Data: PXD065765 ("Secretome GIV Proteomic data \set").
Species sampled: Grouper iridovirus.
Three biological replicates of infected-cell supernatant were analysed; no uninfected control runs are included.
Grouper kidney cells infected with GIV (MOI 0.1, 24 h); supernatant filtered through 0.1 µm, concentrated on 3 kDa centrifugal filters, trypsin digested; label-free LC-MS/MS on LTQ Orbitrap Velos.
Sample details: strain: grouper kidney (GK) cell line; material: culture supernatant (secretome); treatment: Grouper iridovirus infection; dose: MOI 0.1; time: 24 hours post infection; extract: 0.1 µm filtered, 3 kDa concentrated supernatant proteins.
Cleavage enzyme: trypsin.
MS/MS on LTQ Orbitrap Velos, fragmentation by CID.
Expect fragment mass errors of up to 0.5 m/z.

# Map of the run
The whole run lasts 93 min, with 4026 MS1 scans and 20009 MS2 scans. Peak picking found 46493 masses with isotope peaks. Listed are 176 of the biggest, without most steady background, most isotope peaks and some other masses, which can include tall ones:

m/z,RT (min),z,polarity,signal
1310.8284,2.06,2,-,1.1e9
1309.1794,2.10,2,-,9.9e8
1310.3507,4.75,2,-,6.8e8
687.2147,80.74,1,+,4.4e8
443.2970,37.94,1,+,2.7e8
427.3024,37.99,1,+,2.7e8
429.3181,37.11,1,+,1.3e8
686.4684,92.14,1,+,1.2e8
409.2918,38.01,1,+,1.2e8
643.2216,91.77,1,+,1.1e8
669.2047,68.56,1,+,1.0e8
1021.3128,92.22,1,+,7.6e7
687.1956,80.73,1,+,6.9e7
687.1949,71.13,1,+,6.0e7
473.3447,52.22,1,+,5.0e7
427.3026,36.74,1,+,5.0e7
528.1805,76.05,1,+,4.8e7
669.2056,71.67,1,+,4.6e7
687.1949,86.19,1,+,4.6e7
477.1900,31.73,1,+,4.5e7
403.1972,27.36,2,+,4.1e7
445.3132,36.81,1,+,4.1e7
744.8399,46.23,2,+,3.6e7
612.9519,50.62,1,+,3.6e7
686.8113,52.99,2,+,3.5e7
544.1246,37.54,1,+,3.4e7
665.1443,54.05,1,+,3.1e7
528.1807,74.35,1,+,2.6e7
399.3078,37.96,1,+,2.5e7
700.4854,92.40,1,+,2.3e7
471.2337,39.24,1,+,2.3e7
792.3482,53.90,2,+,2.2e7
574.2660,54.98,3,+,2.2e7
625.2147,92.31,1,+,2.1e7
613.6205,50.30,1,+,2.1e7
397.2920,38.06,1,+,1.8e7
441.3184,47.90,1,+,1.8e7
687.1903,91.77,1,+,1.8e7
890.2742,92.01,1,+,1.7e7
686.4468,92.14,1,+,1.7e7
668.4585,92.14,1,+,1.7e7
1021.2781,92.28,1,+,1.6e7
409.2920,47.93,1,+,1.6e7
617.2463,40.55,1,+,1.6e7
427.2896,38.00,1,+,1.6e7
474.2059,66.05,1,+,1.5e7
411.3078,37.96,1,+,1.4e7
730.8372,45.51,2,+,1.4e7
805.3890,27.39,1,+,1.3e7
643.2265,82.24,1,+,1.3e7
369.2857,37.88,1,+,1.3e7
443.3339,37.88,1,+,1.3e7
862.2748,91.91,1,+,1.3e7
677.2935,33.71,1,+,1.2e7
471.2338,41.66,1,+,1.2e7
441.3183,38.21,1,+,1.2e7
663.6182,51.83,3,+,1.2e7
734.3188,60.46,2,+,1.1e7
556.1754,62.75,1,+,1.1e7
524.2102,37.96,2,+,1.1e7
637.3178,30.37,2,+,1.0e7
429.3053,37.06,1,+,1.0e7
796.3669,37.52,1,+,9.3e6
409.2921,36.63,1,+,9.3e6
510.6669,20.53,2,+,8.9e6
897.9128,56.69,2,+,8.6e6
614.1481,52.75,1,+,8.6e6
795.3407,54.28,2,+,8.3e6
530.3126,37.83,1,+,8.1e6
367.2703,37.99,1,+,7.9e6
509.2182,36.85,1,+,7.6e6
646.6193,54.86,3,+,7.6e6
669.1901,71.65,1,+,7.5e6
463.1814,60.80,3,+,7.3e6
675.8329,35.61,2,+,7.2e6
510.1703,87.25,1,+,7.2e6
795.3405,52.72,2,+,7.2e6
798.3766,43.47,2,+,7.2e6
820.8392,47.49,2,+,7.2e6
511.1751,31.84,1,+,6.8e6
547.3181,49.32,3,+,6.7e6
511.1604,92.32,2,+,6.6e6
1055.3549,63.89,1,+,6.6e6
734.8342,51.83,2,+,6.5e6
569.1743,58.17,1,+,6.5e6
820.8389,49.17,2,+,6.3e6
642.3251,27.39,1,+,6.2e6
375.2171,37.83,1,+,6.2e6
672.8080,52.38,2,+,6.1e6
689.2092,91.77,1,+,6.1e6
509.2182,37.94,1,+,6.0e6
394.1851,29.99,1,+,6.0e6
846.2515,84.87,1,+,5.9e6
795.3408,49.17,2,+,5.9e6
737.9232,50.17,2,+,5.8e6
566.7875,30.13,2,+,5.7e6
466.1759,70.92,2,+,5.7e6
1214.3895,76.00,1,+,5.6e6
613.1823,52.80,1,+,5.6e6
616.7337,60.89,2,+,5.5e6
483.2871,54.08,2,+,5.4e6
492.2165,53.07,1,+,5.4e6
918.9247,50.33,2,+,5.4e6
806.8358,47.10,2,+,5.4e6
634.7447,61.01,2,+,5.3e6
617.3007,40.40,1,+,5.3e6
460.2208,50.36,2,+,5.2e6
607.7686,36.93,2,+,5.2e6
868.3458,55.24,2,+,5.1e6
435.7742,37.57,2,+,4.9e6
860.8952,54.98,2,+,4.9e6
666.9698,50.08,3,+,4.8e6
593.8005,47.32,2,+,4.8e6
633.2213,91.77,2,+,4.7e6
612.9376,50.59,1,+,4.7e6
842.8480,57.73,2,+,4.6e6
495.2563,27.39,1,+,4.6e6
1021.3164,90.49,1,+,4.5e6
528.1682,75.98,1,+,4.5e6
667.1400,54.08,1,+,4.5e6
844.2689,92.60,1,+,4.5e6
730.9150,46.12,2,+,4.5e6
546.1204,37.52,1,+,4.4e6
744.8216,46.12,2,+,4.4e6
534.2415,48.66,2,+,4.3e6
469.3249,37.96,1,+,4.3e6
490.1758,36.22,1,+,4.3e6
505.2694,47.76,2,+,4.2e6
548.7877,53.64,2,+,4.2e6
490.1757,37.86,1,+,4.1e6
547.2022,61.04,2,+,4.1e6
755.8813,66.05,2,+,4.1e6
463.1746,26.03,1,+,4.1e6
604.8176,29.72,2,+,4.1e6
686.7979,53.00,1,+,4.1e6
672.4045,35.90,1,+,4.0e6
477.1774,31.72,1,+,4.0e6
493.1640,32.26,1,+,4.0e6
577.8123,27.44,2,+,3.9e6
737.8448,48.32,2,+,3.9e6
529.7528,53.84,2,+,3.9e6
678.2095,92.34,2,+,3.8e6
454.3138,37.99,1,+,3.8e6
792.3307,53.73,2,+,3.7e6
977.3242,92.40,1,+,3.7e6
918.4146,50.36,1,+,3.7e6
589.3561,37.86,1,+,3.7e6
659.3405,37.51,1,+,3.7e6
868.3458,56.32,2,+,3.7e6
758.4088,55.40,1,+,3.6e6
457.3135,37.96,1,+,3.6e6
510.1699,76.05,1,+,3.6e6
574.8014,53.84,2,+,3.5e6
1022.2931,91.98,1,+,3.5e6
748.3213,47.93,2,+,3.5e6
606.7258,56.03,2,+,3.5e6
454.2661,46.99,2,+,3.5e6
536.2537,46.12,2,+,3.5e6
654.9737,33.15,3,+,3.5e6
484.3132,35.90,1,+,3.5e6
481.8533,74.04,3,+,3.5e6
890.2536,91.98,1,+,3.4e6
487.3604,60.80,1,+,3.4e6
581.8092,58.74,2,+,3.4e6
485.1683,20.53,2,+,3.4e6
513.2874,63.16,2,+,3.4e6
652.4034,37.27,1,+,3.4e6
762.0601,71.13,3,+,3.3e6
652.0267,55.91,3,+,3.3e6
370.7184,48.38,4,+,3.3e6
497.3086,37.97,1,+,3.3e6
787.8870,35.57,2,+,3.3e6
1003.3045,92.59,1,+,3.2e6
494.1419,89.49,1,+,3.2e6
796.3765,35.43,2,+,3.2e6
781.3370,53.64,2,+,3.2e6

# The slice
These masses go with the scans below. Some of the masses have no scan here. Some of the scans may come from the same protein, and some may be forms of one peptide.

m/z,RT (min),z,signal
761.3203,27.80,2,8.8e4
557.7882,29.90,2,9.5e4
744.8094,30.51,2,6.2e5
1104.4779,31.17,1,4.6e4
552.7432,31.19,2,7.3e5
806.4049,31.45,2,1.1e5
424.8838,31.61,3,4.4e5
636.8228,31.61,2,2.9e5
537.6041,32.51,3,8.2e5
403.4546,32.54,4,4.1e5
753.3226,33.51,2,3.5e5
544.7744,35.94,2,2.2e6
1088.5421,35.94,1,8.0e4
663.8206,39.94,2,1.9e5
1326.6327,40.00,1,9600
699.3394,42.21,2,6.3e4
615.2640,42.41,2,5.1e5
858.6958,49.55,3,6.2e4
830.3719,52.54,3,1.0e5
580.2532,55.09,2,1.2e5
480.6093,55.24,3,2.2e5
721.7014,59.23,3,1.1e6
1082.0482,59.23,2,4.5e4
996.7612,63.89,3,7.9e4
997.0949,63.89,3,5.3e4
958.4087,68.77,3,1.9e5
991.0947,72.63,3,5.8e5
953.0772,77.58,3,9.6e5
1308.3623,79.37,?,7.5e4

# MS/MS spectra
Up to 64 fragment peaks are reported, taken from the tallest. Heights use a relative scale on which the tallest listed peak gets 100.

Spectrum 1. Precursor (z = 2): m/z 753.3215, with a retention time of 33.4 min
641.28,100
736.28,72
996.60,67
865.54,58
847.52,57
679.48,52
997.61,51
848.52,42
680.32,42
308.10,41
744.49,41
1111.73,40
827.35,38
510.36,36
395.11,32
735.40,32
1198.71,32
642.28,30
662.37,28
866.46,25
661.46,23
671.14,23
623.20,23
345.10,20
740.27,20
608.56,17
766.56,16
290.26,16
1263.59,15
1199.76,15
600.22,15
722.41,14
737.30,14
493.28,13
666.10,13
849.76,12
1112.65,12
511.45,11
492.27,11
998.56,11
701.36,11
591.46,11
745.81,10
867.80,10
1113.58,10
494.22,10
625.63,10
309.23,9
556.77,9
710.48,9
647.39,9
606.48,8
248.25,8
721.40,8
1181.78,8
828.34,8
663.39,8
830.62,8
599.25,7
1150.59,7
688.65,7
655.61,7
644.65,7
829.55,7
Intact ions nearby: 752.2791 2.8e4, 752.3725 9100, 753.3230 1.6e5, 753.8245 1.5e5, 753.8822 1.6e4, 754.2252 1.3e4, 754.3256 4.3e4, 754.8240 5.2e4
Top hit: NQIHSVSVMDSC(cam)E - firm, 99%
Interpreted peaks: y2 = 308.10, y3 = 395.11, y4 = 510.36, y5 = 641.28, y6 = 740.27, y7 = 827.35, y10 = 1150.59, y11 = 1263.59, b4 = 493.28, b6 = 679.48, b7 = 766.56, b8 = 865.54, b9 = 996.60, b10 = 1111.73, b11 = 1198.71, y4-18 = 492.27, y6-18 = 722.41, b6-18 = 661.46, b6-17 = 662.37, b8-18 = 847.52, b11-17 = 1181.78, p-18^2+ = 744.49, y4 isotope = 511.45, y5 isotope = 642.28, b6-17 isotope = 663.39, y7 isotope = 828.34, b8 isotope = 866.46, b9 isotope = 997.61, b10 isotope = 1112.65, b11 isotope = 1199.76

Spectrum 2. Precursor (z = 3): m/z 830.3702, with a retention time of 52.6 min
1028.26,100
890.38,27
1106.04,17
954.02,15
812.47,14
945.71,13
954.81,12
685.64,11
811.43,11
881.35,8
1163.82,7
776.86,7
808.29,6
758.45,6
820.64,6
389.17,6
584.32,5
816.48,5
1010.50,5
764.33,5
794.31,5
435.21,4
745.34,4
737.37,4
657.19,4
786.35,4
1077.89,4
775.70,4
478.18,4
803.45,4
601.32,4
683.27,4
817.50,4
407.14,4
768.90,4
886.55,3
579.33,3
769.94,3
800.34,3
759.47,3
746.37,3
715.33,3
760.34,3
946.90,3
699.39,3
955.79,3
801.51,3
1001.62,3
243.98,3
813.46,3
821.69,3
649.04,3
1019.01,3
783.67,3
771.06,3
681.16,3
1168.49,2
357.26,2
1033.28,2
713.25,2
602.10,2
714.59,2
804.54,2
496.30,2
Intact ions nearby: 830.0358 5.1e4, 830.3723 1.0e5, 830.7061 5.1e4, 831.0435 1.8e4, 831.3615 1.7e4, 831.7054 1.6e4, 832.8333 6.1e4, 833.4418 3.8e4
Top hit: YN(deam)GVFQ(deam)EC(cam)C(cam)QAEDKGAC(cam)LLPK - tentative, 45%; or YN(deam)GVFQEC(cam)C(cam)Q(deam)AEDKGAC(cam)LLPK - tentative, 45%
The site of the modification is ambiguous.
Interpreted peaks (top candidate): y3 = 357.26, y7 = 758.45, y8 = 886.55, y11^2+ = 601.32, y15^2+ = 890.38, y17^2+ = 1028.26, y17^3+ = 685.64, y19^2+ = 1106.04, b4 = 435.21, b17^2+ = 1010.50, y16-18^2+ = 945.71, a7 = 812.47, y7 isotope = 759.47

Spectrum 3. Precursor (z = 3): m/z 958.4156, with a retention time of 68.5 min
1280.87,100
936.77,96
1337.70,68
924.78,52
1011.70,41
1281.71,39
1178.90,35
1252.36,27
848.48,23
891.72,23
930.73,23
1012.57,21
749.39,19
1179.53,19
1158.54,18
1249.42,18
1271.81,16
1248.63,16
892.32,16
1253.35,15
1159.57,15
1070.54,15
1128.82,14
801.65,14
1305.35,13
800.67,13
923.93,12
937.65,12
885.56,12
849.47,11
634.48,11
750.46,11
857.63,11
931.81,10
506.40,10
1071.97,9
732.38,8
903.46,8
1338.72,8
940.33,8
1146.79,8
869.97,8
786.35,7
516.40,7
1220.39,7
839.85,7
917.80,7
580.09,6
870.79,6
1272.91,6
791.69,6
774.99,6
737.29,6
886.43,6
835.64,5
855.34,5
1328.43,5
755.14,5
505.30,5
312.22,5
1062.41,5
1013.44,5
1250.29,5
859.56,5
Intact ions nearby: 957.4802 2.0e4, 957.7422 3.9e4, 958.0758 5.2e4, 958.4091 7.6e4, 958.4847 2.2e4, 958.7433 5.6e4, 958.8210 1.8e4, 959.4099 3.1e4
Top hit: TPLGFTDCESDAM(ox)DCLFYVDETEKK - firm, 99%
Interpreted peaks: y4 = 505.30, y5 = 634.48, y6 = 749.39, y7 = 848.48, y8 = 1011.70, y8^2+ = 506.40, y9 = 1158.54, y9^2+ = 580.09, y10 = 1271.81, y19^2+ = 1128.82, y20^2+ = 1179.53, y23^2+ = 1337.70, y24^3+ = 924.78, b3 = 312.22, b5 = 516.40, b7 = 732.38, b15^2+ = 801.65, y7 isotope = 849.47, y8 isotope = 1012.57, y9 isotope = 1159.57, y10 isotope = 1272.91

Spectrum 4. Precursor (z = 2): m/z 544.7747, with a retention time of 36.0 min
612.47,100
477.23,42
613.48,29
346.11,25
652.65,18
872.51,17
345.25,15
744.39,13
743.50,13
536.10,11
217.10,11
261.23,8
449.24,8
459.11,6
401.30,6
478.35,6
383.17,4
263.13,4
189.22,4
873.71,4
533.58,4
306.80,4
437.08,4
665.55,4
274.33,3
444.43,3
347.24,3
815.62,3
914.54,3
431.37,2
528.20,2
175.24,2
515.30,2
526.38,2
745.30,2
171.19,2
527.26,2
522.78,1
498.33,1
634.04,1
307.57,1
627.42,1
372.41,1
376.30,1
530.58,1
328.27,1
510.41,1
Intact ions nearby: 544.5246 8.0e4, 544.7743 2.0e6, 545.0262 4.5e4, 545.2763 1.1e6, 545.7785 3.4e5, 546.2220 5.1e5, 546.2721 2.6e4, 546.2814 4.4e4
Top hit: TDEMPAVAVR - firm, 99%
Interpreted peaks: y1 = 175.24, y2 = 274.33, y3 = 345.25, y4 = 444.43, y5 = 515.30, y6 = 612.47, y6^2+ = 306.80, y7 = 743.50, y8 = 872.51, b2 = 217.10, b3 = 346.11, b4 = 477.23, b7 = 744.39, b9 = 914.54, b4-18 = 459.11, a2 = 189.22, a4 = 449.24, p-18^2+ = 536.10, b4 isotope = 478.35, y6 isotope = 613.48, b7 isotope = 745.30

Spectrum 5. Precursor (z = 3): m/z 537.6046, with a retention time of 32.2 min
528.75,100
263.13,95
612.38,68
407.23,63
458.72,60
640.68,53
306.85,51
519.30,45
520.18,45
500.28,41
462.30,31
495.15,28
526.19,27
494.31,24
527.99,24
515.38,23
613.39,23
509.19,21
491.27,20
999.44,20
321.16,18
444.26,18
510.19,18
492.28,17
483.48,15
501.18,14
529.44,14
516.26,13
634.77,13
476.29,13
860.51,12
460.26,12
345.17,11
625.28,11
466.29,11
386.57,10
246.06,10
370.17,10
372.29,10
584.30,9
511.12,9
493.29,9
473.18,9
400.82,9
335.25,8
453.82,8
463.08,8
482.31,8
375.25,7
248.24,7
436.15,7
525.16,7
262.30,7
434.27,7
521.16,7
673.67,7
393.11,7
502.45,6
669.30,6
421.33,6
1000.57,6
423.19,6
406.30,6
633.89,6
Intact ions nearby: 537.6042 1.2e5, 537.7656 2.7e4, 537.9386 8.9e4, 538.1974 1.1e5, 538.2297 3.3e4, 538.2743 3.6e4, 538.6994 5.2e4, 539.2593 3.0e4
Compared with scan 4, the neutral mass is about 522.26 Da heavier. Recurring here: scan 4's y3, y4, y5, y6 and y6^2+. Shifted by that mass: scan 4's b4 to 999.44 (b9 here).
Top hit: GAHEKTDEMPAVAVR - firm, 99%
Interpreted peaks: y3 = 345.17, y4 = 444.26, y5 = 515.38, y6 = 612.38, y6^2+ = 306.85, y7^2+ = 372.29, y9^2+ = 494.31, y11^3+ = 406.30, y12^2+ = 673.67, b5^2+ = 262.30, b7^2+ = 370.17, b9 = 999.44, b9^2+ = 500.28, b11^2+ = 584.30, b12^2+ = 633.89, b13^2+ = 669.30, b3-18 = 248.24, b9-18^2+ = 491.27, y13^3+ or a5 = 495.15, y6 isotope = 613.39, b9 isotope = 1000.57

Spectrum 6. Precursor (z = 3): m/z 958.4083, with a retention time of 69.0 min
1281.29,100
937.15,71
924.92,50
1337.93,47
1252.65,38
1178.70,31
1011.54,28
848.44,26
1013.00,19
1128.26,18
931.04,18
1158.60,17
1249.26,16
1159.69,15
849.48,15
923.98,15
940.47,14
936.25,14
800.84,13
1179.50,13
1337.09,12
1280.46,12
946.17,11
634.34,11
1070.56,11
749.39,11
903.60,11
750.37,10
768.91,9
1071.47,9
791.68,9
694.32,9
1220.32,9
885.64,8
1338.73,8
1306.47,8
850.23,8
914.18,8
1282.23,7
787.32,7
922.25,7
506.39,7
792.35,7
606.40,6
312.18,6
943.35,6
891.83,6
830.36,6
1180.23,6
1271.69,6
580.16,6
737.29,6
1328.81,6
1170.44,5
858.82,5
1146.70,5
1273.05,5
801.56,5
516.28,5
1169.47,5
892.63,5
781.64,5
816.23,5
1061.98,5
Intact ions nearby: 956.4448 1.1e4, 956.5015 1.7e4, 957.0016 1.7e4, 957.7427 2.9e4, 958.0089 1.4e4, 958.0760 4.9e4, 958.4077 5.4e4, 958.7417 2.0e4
Same precursor as scan 3 and at about the same time. Recurring here: that scan's y6, y7, y8, y8^2+, y9, y10, y23^2+ and y24^3+.
Top hit: TPLGFTDCESDAM(ox)DCLFYVDETEKK - good, 90%
Interpreted peaks: y5 = 634.34, y6 = 749.39, y7 = 848.44, y8 = 1011.54, y8^2+ = 506.39, y9 = 1158.60, y10 = 1271.69, y21^2+ = 1252.65, y22^2+ = 1281.29, y23^2+ = 1337.93, y24^3+ = 924.92, b3 = 312.18, b5 = 516.28, y20-18^2+ = 1170.44, y7 isotope = 849.48, y9 isotope = 1159.69

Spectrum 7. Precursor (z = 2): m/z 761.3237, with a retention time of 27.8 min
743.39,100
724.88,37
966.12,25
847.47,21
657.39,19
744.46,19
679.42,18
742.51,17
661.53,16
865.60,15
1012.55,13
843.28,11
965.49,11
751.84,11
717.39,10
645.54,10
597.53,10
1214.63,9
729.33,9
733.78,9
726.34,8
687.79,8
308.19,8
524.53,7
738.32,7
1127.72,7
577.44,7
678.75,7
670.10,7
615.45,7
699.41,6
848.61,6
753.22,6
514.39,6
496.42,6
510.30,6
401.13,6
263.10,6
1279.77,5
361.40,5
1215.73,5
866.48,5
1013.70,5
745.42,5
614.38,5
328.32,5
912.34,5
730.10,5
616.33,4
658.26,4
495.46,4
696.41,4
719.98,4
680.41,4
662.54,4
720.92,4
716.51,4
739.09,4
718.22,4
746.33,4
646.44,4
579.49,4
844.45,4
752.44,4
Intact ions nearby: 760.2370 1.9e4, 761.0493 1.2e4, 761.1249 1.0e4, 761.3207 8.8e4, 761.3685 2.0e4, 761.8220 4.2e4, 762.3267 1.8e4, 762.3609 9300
Relative to scan 1, the neutral mass is about 16.00 Da heavier. The peaks in common include scan 1's b6, b8, y2 and y4. Moved by the same mass: that scan's b9 to 1012.55, b10 to 1127.72, b11 to 1214.63, y5 to 657.39, y7 to 843.28.
Top hit: NQIHSVSVM(ox)DSC(cam)E - firm, 99%
Interpreted peaks: y2 = 308.19, y4 = 510.30, y5 = 657.39, y7 = 843.28, b6 = 679.42, b8 = 865.60, b9 = 1012.55, b10 = 1127.72, b11 = 1214.63, y6-18 = 738.32, b6-18 = 661.53, b8-18 = 847.47, a3 = 328.32, p-18^2+ = 752.44, y5 isotope = 658.26, b6 isotope = 680.41, y7 isotope = 844.45, b8 isotope = 866.48, b9 isotope = 1013.70, b11 isotope = 1215.73

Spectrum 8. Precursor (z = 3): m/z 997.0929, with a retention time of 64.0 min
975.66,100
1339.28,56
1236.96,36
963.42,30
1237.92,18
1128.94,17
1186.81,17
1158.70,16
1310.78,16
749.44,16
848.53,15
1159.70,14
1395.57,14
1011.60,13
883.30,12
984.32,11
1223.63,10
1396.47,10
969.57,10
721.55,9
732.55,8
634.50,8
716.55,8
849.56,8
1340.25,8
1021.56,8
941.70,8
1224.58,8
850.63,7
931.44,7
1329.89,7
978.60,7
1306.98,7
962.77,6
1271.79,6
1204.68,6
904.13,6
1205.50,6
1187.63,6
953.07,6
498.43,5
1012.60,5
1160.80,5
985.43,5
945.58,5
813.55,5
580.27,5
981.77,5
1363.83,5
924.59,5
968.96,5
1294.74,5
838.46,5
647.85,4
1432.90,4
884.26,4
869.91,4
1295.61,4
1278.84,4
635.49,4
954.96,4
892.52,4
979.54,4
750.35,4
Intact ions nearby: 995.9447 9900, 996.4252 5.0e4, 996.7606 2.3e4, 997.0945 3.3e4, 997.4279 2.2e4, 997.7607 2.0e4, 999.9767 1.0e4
Top hit: TPLGFTDC(cam)ESDAM(ox)DC(cam)LFYVDETEKK with an M+2 precursor - firm, 99%
Interpreted peaks: y5 = 634.50, y6 = 749.44, y7 = 848.53, y8 = 1011.60, y9 = 1158.70, y10 = 1271.79, y11^2+ = 716.55, y14^2+ = 883.30, y16^2+ = 984.32, y18^2+ = 1128.94, y20^2+ = 1236.96, y23^2+ = 1395.57, b7 = 732.55, b8 = 892.52, b9 = 1021.56, b11 = 1223.63, b12 = 1294.74, b12^2+ = 647.85, b13^2+ = 721.55, b5-18 = 498.43, y5 isotope = 635.49, y6 isotope = 750.35, y7 isotope = 849.56, y8 isotope = 1012.60, y9 isotope = 1159.70, b11 isotope = 1224.58, b12 isotope = 1295.61

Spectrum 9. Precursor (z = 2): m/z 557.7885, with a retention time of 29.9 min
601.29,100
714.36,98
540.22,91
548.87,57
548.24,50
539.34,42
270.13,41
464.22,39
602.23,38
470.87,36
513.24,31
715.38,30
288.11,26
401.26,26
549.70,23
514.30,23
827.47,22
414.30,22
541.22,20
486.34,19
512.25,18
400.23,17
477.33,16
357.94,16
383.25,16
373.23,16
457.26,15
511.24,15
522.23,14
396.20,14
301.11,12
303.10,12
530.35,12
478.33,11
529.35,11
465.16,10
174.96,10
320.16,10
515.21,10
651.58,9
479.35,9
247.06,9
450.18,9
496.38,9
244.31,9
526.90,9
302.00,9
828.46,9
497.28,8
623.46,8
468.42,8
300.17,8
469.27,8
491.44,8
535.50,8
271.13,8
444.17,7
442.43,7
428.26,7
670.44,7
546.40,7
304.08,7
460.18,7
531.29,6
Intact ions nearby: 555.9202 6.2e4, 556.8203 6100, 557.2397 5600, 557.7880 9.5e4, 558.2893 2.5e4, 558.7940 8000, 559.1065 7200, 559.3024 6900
Top hit: SSLILHC(cam)ER - firm, 99%
Interpreted peaks: y3 = 464.22, y4 = 601.29, y4^2+ = 301.11, y5 = 714.36, y5^2+ = 357.94, y6 = 827.47, y6^2+ = 414.30, b3 = 288.11, b4 = 401.26, b3-18 = 270.13, b4-18 = 383.25, b5-18 = 496.38, a4 = 373.23, a5 = 486.34, a6 = 623.46, b2 or y1 = 174.96, y7^2+ or b8^2+ = 470.87, p-18^2+ = 548.87, y3 isotope = 465.16, y4 isotope = 602.23, y5 isotope = 715.38, y6 isotope = 828.46

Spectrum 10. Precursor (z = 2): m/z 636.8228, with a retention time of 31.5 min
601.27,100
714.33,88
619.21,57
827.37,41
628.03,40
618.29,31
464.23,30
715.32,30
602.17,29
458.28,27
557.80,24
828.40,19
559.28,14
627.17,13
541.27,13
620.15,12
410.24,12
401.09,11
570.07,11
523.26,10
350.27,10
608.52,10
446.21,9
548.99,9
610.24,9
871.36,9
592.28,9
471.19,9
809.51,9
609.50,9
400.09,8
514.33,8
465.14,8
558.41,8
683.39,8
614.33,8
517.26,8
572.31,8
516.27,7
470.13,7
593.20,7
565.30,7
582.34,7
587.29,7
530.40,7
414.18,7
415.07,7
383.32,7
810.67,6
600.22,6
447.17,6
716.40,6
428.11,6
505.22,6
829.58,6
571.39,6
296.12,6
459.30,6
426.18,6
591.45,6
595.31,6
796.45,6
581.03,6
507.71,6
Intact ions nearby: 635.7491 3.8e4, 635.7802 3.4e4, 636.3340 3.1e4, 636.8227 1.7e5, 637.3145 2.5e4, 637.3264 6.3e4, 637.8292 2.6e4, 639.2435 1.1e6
Compared with scan 9, this peptide measures about 158.07 Da heavier. Shared peaks include scan 9's y3, y4, y5, y6 and y6^2+. Moved by the same mass: scan 9's b3 to 446.21 (b5 here), b4 to 559.28 (b6 here).
Top hit: ASSSLILHC(cam)ER - firm, 99%
Interpreted peaks: y3 = 464.23, y4 = 601.27, y5 = 714.33, y6 = 827.37, y6^2+ = 414.18, y8^2+ = 514.33, y9^2+ = 557.80, b5 = 446.21, b6 = 559.28, b8 = 809.51, b5-18 = 428.11, b6-18 = 541.27, p-18^2+ = 628.03, y3 isotope = 465.14, y4 isotope = 602.17, y5 isotope = 715.32, y6 isotope = 828.40

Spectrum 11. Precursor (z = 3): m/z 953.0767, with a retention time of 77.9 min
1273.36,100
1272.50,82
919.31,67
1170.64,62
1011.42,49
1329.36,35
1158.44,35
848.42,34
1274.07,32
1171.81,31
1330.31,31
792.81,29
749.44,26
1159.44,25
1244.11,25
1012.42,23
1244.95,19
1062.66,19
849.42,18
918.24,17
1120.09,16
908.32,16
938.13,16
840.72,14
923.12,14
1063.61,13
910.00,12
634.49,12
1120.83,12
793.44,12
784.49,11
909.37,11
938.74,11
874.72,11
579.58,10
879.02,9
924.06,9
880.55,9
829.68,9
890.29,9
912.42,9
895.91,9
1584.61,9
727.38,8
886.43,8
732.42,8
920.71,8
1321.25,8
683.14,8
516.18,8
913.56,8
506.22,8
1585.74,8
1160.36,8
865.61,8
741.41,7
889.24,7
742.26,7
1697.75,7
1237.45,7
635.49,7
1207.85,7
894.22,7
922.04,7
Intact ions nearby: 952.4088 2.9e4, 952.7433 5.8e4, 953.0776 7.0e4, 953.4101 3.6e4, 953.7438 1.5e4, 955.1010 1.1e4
Against scan 6, the neutral mass is about 15.99 Da lighter. The peaks in common include that scan's b5, y5, y6, y7, y8, y8^2+ and y9. Shifted by that mass, divided by the ion's charge: scan 6's y22^2+ to 1273.36, y24^3+ to 919.31.
Top hit: TPLGFTDCESDAMDCLFYVDETEKK - firm, 99%
Interpreted peaks: y5 = 634.49, y6 = 749.44, y7 = 848.42, y8 = 1011.42, y8^2+ = 506.22, y9 = 1158.44, y19^2+ = 1120.83, y22^2+ = 1273.36, y24^3+ = 919.31, b5 = 516.18, b12 = 1237.45, y23-18^2+ = 1321.25, y7 isotope = 849.42, y8 isotope = 1012.42, y9 isotope = 1159.44

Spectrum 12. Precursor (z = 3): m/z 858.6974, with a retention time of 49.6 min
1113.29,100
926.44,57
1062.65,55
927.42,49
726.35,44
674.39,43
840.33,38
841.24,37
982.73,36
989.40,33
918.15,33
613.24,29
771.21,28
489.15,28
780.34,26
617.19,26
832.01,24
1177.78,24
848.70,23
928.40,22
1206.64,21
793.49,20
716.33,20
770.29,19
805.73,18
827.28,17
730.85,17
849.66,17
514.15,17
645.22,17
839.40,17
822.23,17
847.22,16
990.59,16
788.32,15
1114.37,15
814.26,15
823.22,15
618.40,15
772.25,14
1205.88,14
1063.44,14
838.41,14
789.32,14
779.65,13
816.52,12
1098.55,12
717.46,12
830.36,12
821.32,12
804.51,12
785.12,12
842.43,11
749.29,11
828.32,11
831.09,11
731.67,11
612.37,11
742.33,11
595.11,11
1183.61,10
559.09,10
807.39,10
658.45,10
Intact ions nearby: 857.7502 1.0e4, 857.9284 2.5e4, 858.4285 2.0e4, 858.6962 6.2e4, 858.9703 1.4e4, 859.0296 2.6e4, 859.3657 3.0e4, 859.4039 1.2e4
Top hit: YGETC(cam)EDC(cam)VLSRDPAC(cam)GWDGVK - firm, 99%
Interpreted peaks: y7 = 821.32, y9 = 989.40, y12^2+ = 674.39, y13^2+ = 730.85, y14^2+ = 780.34, y16^2+ = 918.15, y17^2+ = 982.73, y18^2+ = 1062.65, y19^2+ = 1113.29, y20^2+ = 1177.78, b13^2+ = 793.49, y9 isotope = 990.59

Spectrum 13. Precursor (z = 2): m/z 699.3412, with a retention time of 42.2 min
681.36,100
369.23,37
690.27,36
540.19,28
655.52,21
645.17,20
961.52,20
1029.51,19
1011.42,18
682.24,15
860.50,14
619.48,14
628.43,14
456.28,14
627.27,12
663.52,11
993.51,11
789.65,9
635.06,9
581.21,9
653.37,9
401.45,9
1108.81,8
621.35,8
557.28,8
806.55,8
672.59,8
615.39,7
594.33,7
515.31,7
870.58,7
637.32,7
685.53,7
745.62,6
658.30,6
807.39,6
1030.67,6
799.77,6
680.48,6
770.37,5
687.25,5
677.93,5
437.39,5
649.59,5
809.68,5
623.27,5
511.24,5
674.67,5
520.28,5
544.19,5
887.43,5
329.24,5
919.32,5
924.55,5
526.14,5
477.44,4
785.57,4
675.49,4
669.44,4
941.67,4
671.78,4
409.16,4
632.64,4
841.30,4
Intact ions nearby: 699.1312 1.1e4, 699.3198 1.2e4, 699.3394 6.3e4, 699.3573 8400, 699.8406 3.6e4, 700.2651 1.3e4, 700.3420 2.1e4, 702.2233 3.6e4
Top hit: AAFFTDSTTSPPR - firm, 99%
Interpreted peaks: y3 = 369.23, y4 = 456.28, y5 = 557.28, y8 = 860.50, y9 = 961.52, y11^2+ = 628.43, b4 = 437.39, b6 = 653.37, b10 = 1029.51, y11-18^2+ = 619.48, b5-18 = 520.28, b9-18 = 924.55, b10-18 = 1011.42, p-18^2+ = 690.27, b10 isotope = 1030.67

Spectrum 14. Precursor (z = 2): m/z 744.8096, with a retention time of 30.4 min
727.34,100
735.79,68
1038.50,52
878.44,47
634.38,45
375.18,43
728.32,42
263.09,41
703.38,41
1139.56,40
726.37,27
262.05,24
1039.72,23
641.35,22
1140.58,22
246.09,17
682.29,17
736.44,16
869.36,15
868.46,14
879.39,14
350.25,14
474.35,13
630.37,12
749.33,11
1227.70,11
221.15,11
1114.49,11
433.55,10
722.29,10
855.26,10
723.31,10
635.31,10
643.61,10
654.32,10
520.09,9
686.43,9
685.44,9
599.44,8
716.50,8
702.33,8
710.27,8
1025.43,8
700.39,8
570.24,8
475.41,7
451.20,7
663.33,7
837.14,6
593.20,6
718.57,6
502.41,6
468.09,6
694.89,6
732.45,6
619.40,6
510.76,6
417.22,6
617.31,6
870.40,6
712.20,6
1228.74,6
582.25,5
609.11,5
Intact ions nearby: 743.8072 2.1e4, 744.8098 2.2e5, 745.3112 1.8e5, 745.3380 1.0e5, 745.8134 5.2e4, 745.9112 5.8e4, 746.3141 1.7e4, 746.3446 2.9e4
Top hit: YGETC(cam)EDC(cam)VLSR - firm, 99%
Interpreted peaks: y2 = 262.05, y3 = 375.18, y4 = 474.35, y5 = 634.38, y6 = 749.33, y7 = 878.44, y8 = 1038.50, y8^2+ = 520.09, y9 = 1139.56, y9^2+ = 570.24, y11^2+ = 663.33, b2 = 221.15, b3 = 350.25, b4 = 451.20, b7 = 855.26, b9 = 1114.49, y5-17 = 617.31, y6-17 = 732.45, y8-18^2+ = 510.76, y11-18^2+ = 654.32, b5-18 = 593.20, b6-18 = 722.29, p-18^2+ = 735.79, y5 isotope = 635.31, y7 isotope = 879.39, y9 isotope = 1140.58

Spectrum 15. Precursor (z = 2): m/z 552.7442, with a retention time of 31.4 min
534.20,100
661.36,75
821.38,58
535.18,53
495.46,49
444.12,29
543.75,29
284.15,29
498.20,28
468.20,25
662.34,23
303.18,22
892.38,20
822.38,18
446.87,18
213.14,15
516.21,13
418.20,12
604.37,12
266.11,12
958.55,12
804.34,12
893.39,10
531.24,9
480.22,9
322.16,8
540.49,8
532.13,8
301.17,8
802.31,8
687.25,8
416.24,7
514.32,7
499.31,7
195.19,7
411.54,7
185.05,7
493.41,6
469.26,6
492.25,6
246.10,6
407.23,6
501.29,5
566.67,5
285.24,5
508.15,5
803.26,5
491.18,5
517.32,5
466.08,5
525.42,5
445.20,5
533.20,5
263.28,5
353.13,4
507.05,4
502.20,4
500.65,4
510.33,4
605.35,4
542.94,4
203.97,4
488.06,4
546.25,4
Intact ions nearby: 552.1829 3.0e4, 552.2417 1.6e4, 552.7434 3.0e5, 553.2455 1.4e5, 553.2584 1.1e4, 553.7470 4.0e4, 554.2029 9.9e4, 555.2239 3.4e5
Top hit: DPAC(cam)GWDGVK - firm, 99%
Interpreted peaks: y2 = 246.10, y3 = 303.18, y4 = 418.20, y5 = 604.37, y6 = 661.36, y7 = 821.38, y8 = 892.38, y8^2+ = 446.87, y9^2+ = 495.46, b2 = 213.14, b3 = 284.15, b4 = 444.12, b5 = 501.29, b6 = 687.25, b7 = 802.31, y6-18^2+ = 322.16, y7-17 = 804.34, b2-18 = 195.19, b3-18 = 266.11, a2 = 185.05, a4 = 416.24, p-18^2+ = 543.75, b4 isotope = 445.20, y5 isotope = 605.35, y6 isotope = 662.34, b7 isotope = 803.26, y7 isotope = 822.38, y8 isotope = 893.39

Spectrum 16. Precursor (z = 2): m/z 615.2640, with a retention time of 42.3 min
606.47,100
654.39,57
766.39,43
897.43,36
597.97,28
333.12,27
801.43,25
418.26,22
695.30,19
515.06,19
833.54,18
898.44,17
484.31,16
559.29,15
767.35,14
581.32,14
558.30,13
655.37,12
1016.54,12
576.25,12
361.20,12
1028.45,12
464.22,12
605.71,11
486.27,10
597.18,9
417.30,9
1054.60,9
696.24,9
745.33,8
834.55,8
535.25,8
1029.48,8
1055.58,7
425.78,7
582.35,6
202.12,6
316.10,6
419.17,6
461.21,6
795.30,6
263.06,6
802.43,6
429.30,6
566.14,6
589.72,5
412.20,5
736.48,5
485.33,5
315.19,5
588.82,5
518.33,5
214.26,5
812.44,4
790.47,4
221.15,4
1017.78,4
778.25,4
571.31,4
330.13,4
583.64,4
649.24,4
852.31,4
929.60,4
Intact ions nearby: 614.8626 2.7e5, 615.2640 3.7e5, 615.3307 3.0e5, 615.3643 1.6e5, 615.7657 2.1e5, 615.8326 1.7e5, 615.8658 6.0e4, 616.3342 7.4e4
Top hit: NSMMANYGWR - firm, 99%
Interpreted peaks: y2 = 361.20, y3 = 418.26, y4 = 581.32, y5 = 695.30, y6 = 766.39, y7 = 897.43, y8 = 1028.45, y8^2+ = 515.06, y9^2+ = 558.30, b2 = 202.12, b3 = 333.12, b4 = 464.22, b5 = 535.25, b6 = 649.24, b7 = 812.44, b3-18 = 315.19, b3-17 = 316.10, b5-17 = 518.33, b7-17 = 795.30, b8-17 = 852.31, p-18^2+ = 606.47, y3 isotope = 419.17, y4 isotope = 582.35, y5 isotope = 696.24, y6 isotope = 767.35, y7 isotope = 898.44, y8 isotope = 1029.48

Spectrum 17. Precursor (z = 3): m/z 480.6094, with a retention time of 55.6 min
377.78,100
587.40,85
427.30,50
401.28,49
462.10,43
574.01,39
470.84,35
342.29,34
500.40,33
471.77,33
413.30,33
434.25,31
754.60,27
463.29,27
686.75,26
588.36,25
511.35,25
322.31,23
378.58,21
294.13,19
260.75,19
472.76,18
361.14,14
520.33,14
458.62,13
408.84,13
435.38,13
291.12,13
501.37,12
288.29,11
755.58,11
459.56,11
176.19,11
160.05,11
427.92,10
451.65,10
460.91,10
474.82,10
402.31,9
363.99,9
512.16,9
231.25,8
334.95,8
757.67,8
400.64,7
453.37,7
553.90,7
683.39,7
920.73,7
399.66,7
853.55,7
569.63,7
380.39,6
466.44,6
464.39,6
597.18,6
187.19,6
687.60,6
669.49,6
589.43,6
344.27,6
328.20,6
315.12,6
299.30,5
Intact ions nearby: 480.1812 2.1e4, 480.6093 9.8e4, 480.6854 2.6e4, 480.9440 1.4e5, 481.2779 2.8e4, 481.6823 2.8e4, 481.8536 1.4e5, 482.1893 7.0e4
Top hit: RHPEYAVSVLLR - firm, 99%
Interpreted peaks: y2 = 288.29, y3 = 401.28, y4 = 500.40, y5 = 587.40, y7 = 757.67, y8 = 920.73, y8^2+ = 460.91, y10^2+ = 574.01, b2 = 294.13, b4^2+ = 260.75, b5 = 683.39, b5^2+ = 342.29, b6 = 754.60, b6^2+ = 377.78, b7 = 853.55, b7^2+ = 427.30, b8^2+ = 470.84, y6-17 = 669.49, y6-18^2+ = 334.95, b9-18^2+ = 511.35, b4 or b9^2+ = 520.33, p-18^3+ = 474.82, y3 isotope = 402.31, y4 isotope = 501.37, y5 isotope = 588.36, b6 isotope = 755.58

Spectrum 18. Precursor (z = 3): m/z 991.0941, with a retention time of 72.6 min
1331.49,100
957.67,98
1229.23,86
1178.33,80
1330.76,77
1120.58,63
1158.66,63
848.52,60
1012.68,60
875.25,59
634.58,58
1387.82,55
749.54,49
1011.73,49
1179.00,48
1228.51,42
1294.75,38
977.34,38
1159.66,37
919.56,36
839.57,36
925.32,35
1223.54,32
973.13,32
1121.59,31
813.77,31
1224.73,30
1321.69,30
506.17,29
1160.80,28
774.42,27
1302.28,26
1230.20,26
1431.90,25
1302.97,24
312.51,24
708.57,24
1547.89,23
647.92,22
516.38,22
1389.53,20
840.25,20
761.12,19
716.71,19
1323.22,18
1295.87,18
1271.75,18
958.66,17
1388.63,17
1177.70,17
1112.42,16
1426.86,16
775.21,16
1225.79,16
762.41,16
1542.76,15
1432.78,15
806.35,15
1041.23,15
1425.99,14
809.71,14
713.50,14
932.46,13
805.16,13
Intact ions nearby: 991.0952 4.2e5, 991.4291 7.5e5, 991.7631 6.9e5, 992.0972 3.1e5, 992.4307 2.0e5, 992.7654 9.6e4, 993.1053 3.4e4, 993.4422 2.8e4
Relative to scan 11, the neutral mass is about 114.05 Da heavier. The peaks in common include scan 11's b5, y5, y6, y7, y8 and y9. Shifted by that mass, divided by the ion's charge: that scan's y19^2+ to 1178.33, y22^2+ to 1330.76, y24^3+ to 957.67.
Top hit: TPLGFTDC(cam)ESDAMDC(cam)LFYVDETEKK - firm, 99%
Interpreted peaks: y5 = 634.58, y6 = 749.54, y7 = 848.52, y8 = 1011.73, y9 = 1158.66, y10 = 1271.75, y11 = 1431.90, y11^2+ = 716.71, y13^2+ = 839.57, y14^2+ = 875.25, y15^2+ = 932.46, y18^2+ = 1120.58, y19^2+ = 1178.33, y20^2+ = 1228.51, y21^2+ = 1302.28, y22^2+ = 1330.76, y23^3+ = 925.32, y24^3+ = 957.67, b3 = 312.51, b5 = 516.38, b11 = 1223.54, b12 = 1294.75, b12^2+ = 647.92, b13^2+ = 713.50, b19^2+ = 1112.42, y24-18^2+ = 1426.86, y9 isotope = 1159.66, b11 isotope = 1224.73, b12 isotope = 1295.87, y11 isotope = 1432.78

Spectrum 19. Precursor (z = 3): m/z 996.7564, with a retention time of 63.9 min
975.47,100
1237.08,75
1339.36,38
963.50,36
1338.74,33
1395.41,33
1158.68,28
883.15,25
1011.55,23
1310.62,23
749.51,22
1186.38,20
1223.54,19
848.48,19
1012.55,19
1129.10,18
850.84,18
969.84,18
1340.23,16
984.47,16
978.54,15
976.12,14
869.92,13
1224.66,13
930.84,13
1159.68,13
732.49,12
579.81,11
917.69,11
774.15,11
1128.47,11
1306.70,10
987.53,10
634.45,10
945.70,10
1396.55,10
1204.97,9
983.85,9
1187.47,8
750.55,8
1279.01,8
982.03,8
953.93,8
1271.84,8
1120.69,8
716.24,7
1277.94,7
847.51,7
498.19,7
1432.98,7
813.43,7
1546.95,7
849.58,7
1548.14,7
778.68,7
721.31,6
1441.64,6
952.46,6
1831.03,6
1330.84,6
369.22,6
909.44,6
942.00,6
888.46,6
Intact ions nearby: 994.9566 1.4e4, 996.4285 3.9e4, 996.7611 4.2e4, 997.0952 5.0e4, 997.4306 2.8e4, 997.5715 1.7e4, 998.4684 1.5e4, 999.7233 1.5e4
Top hit: TPLGFTDC(cam)ESDAM(ox)DC(cam)LFYVDETEKK with an M+1 precursor - firm, 99%
Interpreted peaks: y5 = 634.45, y6 = 749.51, y7 = 848.48, y8 = 1011.55, y9 = 1158.68, y9^2+ = 579.81, y10 = 1271.84, y11^2+ = 716.24, y12^2+ = 774.15, y13^2+ = 847.51, y14^2+ = 883.15, y16^2+ = 983.85, y18^2+ = 1128.47, y19^2+ = 1186.38, y22^2+ = 1338.74, y23^2+ = 1395.41, b4 = 369.22, b7 = 732.49, b11 = 1223.54, b13 = 1441.64, b13^2+ = 721.31, y6 isotope = 750.55, y7 isotope = 849.58, y8 isotope = 1012.55, y9 isotope = 1159.68, b11 isotope = 1224.66

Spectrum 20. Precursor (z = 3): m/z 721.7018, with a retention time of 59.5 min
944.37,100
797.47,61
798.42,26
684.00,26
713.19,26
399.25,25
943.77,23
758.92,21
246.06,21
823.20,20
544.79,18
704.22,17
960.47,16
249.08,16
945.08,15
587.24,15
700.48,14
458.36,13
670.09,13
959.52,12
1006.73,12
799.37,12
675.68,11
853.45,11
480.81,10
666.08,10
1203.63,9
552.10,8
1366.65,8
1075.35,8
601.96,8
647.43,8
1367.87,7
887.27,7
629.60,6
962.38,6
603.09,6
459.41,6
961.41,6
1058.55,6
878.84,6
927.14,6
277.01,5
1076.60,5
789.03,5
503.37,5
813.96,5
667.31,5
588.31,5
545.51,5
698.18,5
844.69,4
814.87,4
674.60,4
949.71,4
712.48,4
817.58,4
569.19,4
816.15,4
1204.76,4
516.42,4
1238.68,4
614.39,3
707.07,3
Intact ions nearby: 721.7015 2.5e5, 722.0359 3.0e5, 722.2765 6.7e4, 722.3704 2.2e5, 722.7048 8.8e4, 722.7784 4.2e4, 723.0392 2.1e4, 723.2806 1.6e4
Top hit: YINQQWELKYPIEPDAR - firm, 99%
Interpreted peaks: y2 = 246.06, y4 = 458.36, y5 = 587.24, y6 = 700.48, y7 = 797.47, y7^2+ = 399.25, y8 = 960.47, y8^2+ = 480.81, y9^2+ = 544.79, y11^2+ = 666.08, y12^2+ = 758.92, y13^2+ = 823.20, y14^2+ = 887.27, b2 = 277.01, b5 = 647.43, b7 = 962.38, b8 = 1075.35, b9 = 1203.63, b10 = 1366.65, b10^2+ = 684.00, b12^2+ = 789.03, b13^2+ = 853.45, b15^2+ = 959.52, y5-18 = 569.19, y13-18^2+ = 813.96, b8-17 = 1058.55, a2 = 249.08, y15^2+ or b7-18 = 944.37, y5 isotope = 588.31, y7 isotope = 798.42, y8 isotope = 961.41, b9 isotope = 1204.76

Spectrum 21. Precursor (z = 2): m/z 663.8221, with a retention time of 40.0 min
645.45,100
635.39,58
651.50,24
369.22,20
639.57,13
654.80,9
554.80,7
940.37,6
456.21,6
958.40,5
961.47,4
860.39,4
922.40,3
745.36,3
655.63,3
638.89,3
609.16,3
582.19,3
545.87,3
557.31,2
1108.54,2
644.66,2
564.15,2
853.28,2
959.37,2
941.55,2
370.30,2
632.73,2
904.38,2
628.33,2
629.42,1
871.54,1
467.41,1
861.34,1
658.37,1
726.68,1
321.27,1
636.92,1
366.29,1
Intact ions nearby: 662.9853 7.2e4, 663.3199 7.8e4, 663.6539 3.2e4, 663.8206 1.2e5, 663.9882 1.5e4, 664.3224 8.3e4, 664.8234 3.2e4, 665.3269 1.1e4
Compared with scan 13, the neutral mass is about 71.04 Da lighter. The peaks in common include scan 13's y3, y4, y5, y8 and y9. Shifted by that mass: scan 13's b6 to 582.19 (b5 here), b10 to 958.40 (b9 here).
Top hit: AFFTDSTTSPPR - firm, 99%
Interpreted peaks: y3 = 369.22, y4 = 456.21, y5 = 557.31, y7 = 745.36, y8 = 860.39, y9 = 961.47, y10 = 1108.54, y10^2+ = 554.80, b5 = 582.19, b9 = 958.40, y10-18^2+ = 545.87, b9-18 = 940.37, p-18^2+ = 654.80, y3 isotope = 370.30, y8 isotope = 861.34, b9-18 isotope = 941.55, b9 isotope = 959.37

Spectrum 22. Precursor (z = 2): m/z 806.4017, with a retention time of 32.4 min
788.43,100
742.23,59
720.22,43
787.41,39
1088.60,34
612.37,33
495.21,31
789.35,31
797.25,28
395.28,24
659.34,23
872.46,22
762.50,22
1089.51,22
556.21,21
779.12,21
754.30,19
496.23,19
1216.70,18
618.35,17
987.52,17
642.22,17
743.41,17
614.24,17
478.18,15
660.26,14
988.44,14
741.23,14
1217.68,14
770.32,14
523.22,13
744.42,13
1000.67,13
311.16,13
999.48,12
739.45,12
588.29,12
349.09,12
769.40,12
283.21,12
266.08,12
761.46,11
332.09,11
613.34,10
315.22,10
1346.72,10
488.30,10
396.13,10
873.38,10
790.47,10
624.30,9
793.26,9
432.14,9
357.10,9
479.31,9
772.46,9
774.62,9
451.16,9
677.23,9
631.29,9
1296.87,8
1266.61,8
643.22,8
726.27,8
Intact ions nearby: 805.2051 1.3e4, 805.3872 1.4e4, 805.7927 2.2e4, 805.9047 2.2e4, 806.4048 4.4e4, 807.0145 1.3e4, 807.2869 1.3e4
Top hit: GAHEKTDEMPAVAVR with an M+1 precursor - firm, 99%
Interpreted peaks: y6 = 612.37, y7 = 743.41, y8 = 872.46, y9 = 987.52, y10 = 1088.60, y11 = 1216.70, y13^2+ = 742.23, b3 = 266.08, b4 = 395.28, b5 = 523.22, b6 = 624.30, b7 = 739.45, b9 = 999.48, b12 = 1266.61, a5 = 495.21, y6 isotope = 613.34, y8 isotope = 873.38, y10 isotope = 1089.51, y11 isotope = 1217.68

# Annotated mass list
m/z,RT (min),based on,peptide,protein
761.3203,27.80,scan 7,NQIHSVSVM(ox)DSC(cam)E,GIV87
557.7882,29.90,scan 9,SSLILHC(cam)ER,GIV87
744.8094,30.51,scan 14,YGETC(cam)EDC(cam)VLSR,GIV87
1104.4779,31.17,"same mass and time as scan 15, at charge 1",DPAC(cam)GWDGVK,GIV87
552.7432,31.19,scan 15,DPAC(cam)GWDGVK,GIV87
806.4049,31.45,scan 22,GAHEKTDEMPAVAVR with an M+1 precursor,GIV87
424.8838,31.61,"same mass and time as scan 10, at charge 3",ASSSLILHC(cam)ER,GIV87
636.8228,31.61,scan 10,ASSSLILHC(cam)ER,GIV87
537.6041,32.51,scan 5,GAHEKTDEMPAVAVR,GIV87
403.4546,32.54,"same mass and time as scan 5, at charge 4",GAHEKTDEMPAVAVR,GIV87
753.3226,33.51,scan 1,NQIHSVSVMDSC(cam)E,GIV87
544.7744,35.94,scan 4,TDEMPAVAVR,GIV87
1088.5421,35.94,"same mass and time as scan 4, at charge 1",TDEMPAVAVR,GIV87
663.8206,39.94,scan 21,AFFTDSTTSPPR,GIV87
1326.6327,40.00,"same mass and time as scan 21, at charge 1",AFFTDSTTSPPR,GIV87
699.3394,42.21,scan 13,AAFFTDSTTSPPR,GIV87
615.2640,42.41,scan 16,NSMMANYGWR,GIV87
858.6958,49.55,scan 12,YGETC(cam)EDC(cam)VLSRDPAC(cam)GWDGVK,GIV87
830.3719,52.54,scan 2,YN(deam)GVFQ(deam)EC(cam)C(cam)QAEDKGAC(cam)LLPK (site uncertain),"ALB of Bos taurus, a contaminant"
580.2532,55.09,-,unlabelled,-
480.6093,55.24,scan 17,RHPEYAVSVLLR,"ALB of Bos taurus, a contaminant"
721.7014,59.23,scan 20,YINQQWELKYPIEPDAR,GIV87
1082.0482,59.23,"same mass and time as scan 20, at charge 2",YINQQWELKYPIEPDAR,GIV87
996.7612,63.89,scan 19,TPLGFTDC(cam)ESDAM(ox)DC(cam)LFYVDETEKK with an M+1 precursor,GIV87
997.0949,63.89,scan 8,TPLGFTDC(cam)ESDAM(ox)DC(cam)LFYVDETEKK with an M+2 precursor,GIV87
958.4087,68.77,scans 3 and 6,TPLGFTDCESDAM(ox)DCLFYVDETEKK,GIV87
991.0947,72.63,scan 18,TPLGFTDC(cam)ESDAMDC(cam)LFYVDETEKK,GIV87
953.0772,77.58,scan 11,TPLGFTDCESDAMDCLFYVDETEKK,GIV87
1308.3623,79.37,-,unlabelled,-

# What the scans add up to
- Scans 1, 3, 4, 5, 6, 7, 8, 9, 10, 11, 12, 13, 14, 15, 16, 18, 19, 20, 21 and 22: 13 peptides of Sema domain-containing protein (GIV87, Q5GAC9). These scans cover residues 313-325, 340-356, 445-466, 485-545 and 562-574 of its 574 residues.
- Scans 2 and 17: 2 peptides of Albumin (ALB, P02769, Bos taurus), a common contaminant. These scans cover residues 184-204 and 360-371 of its 607 residues.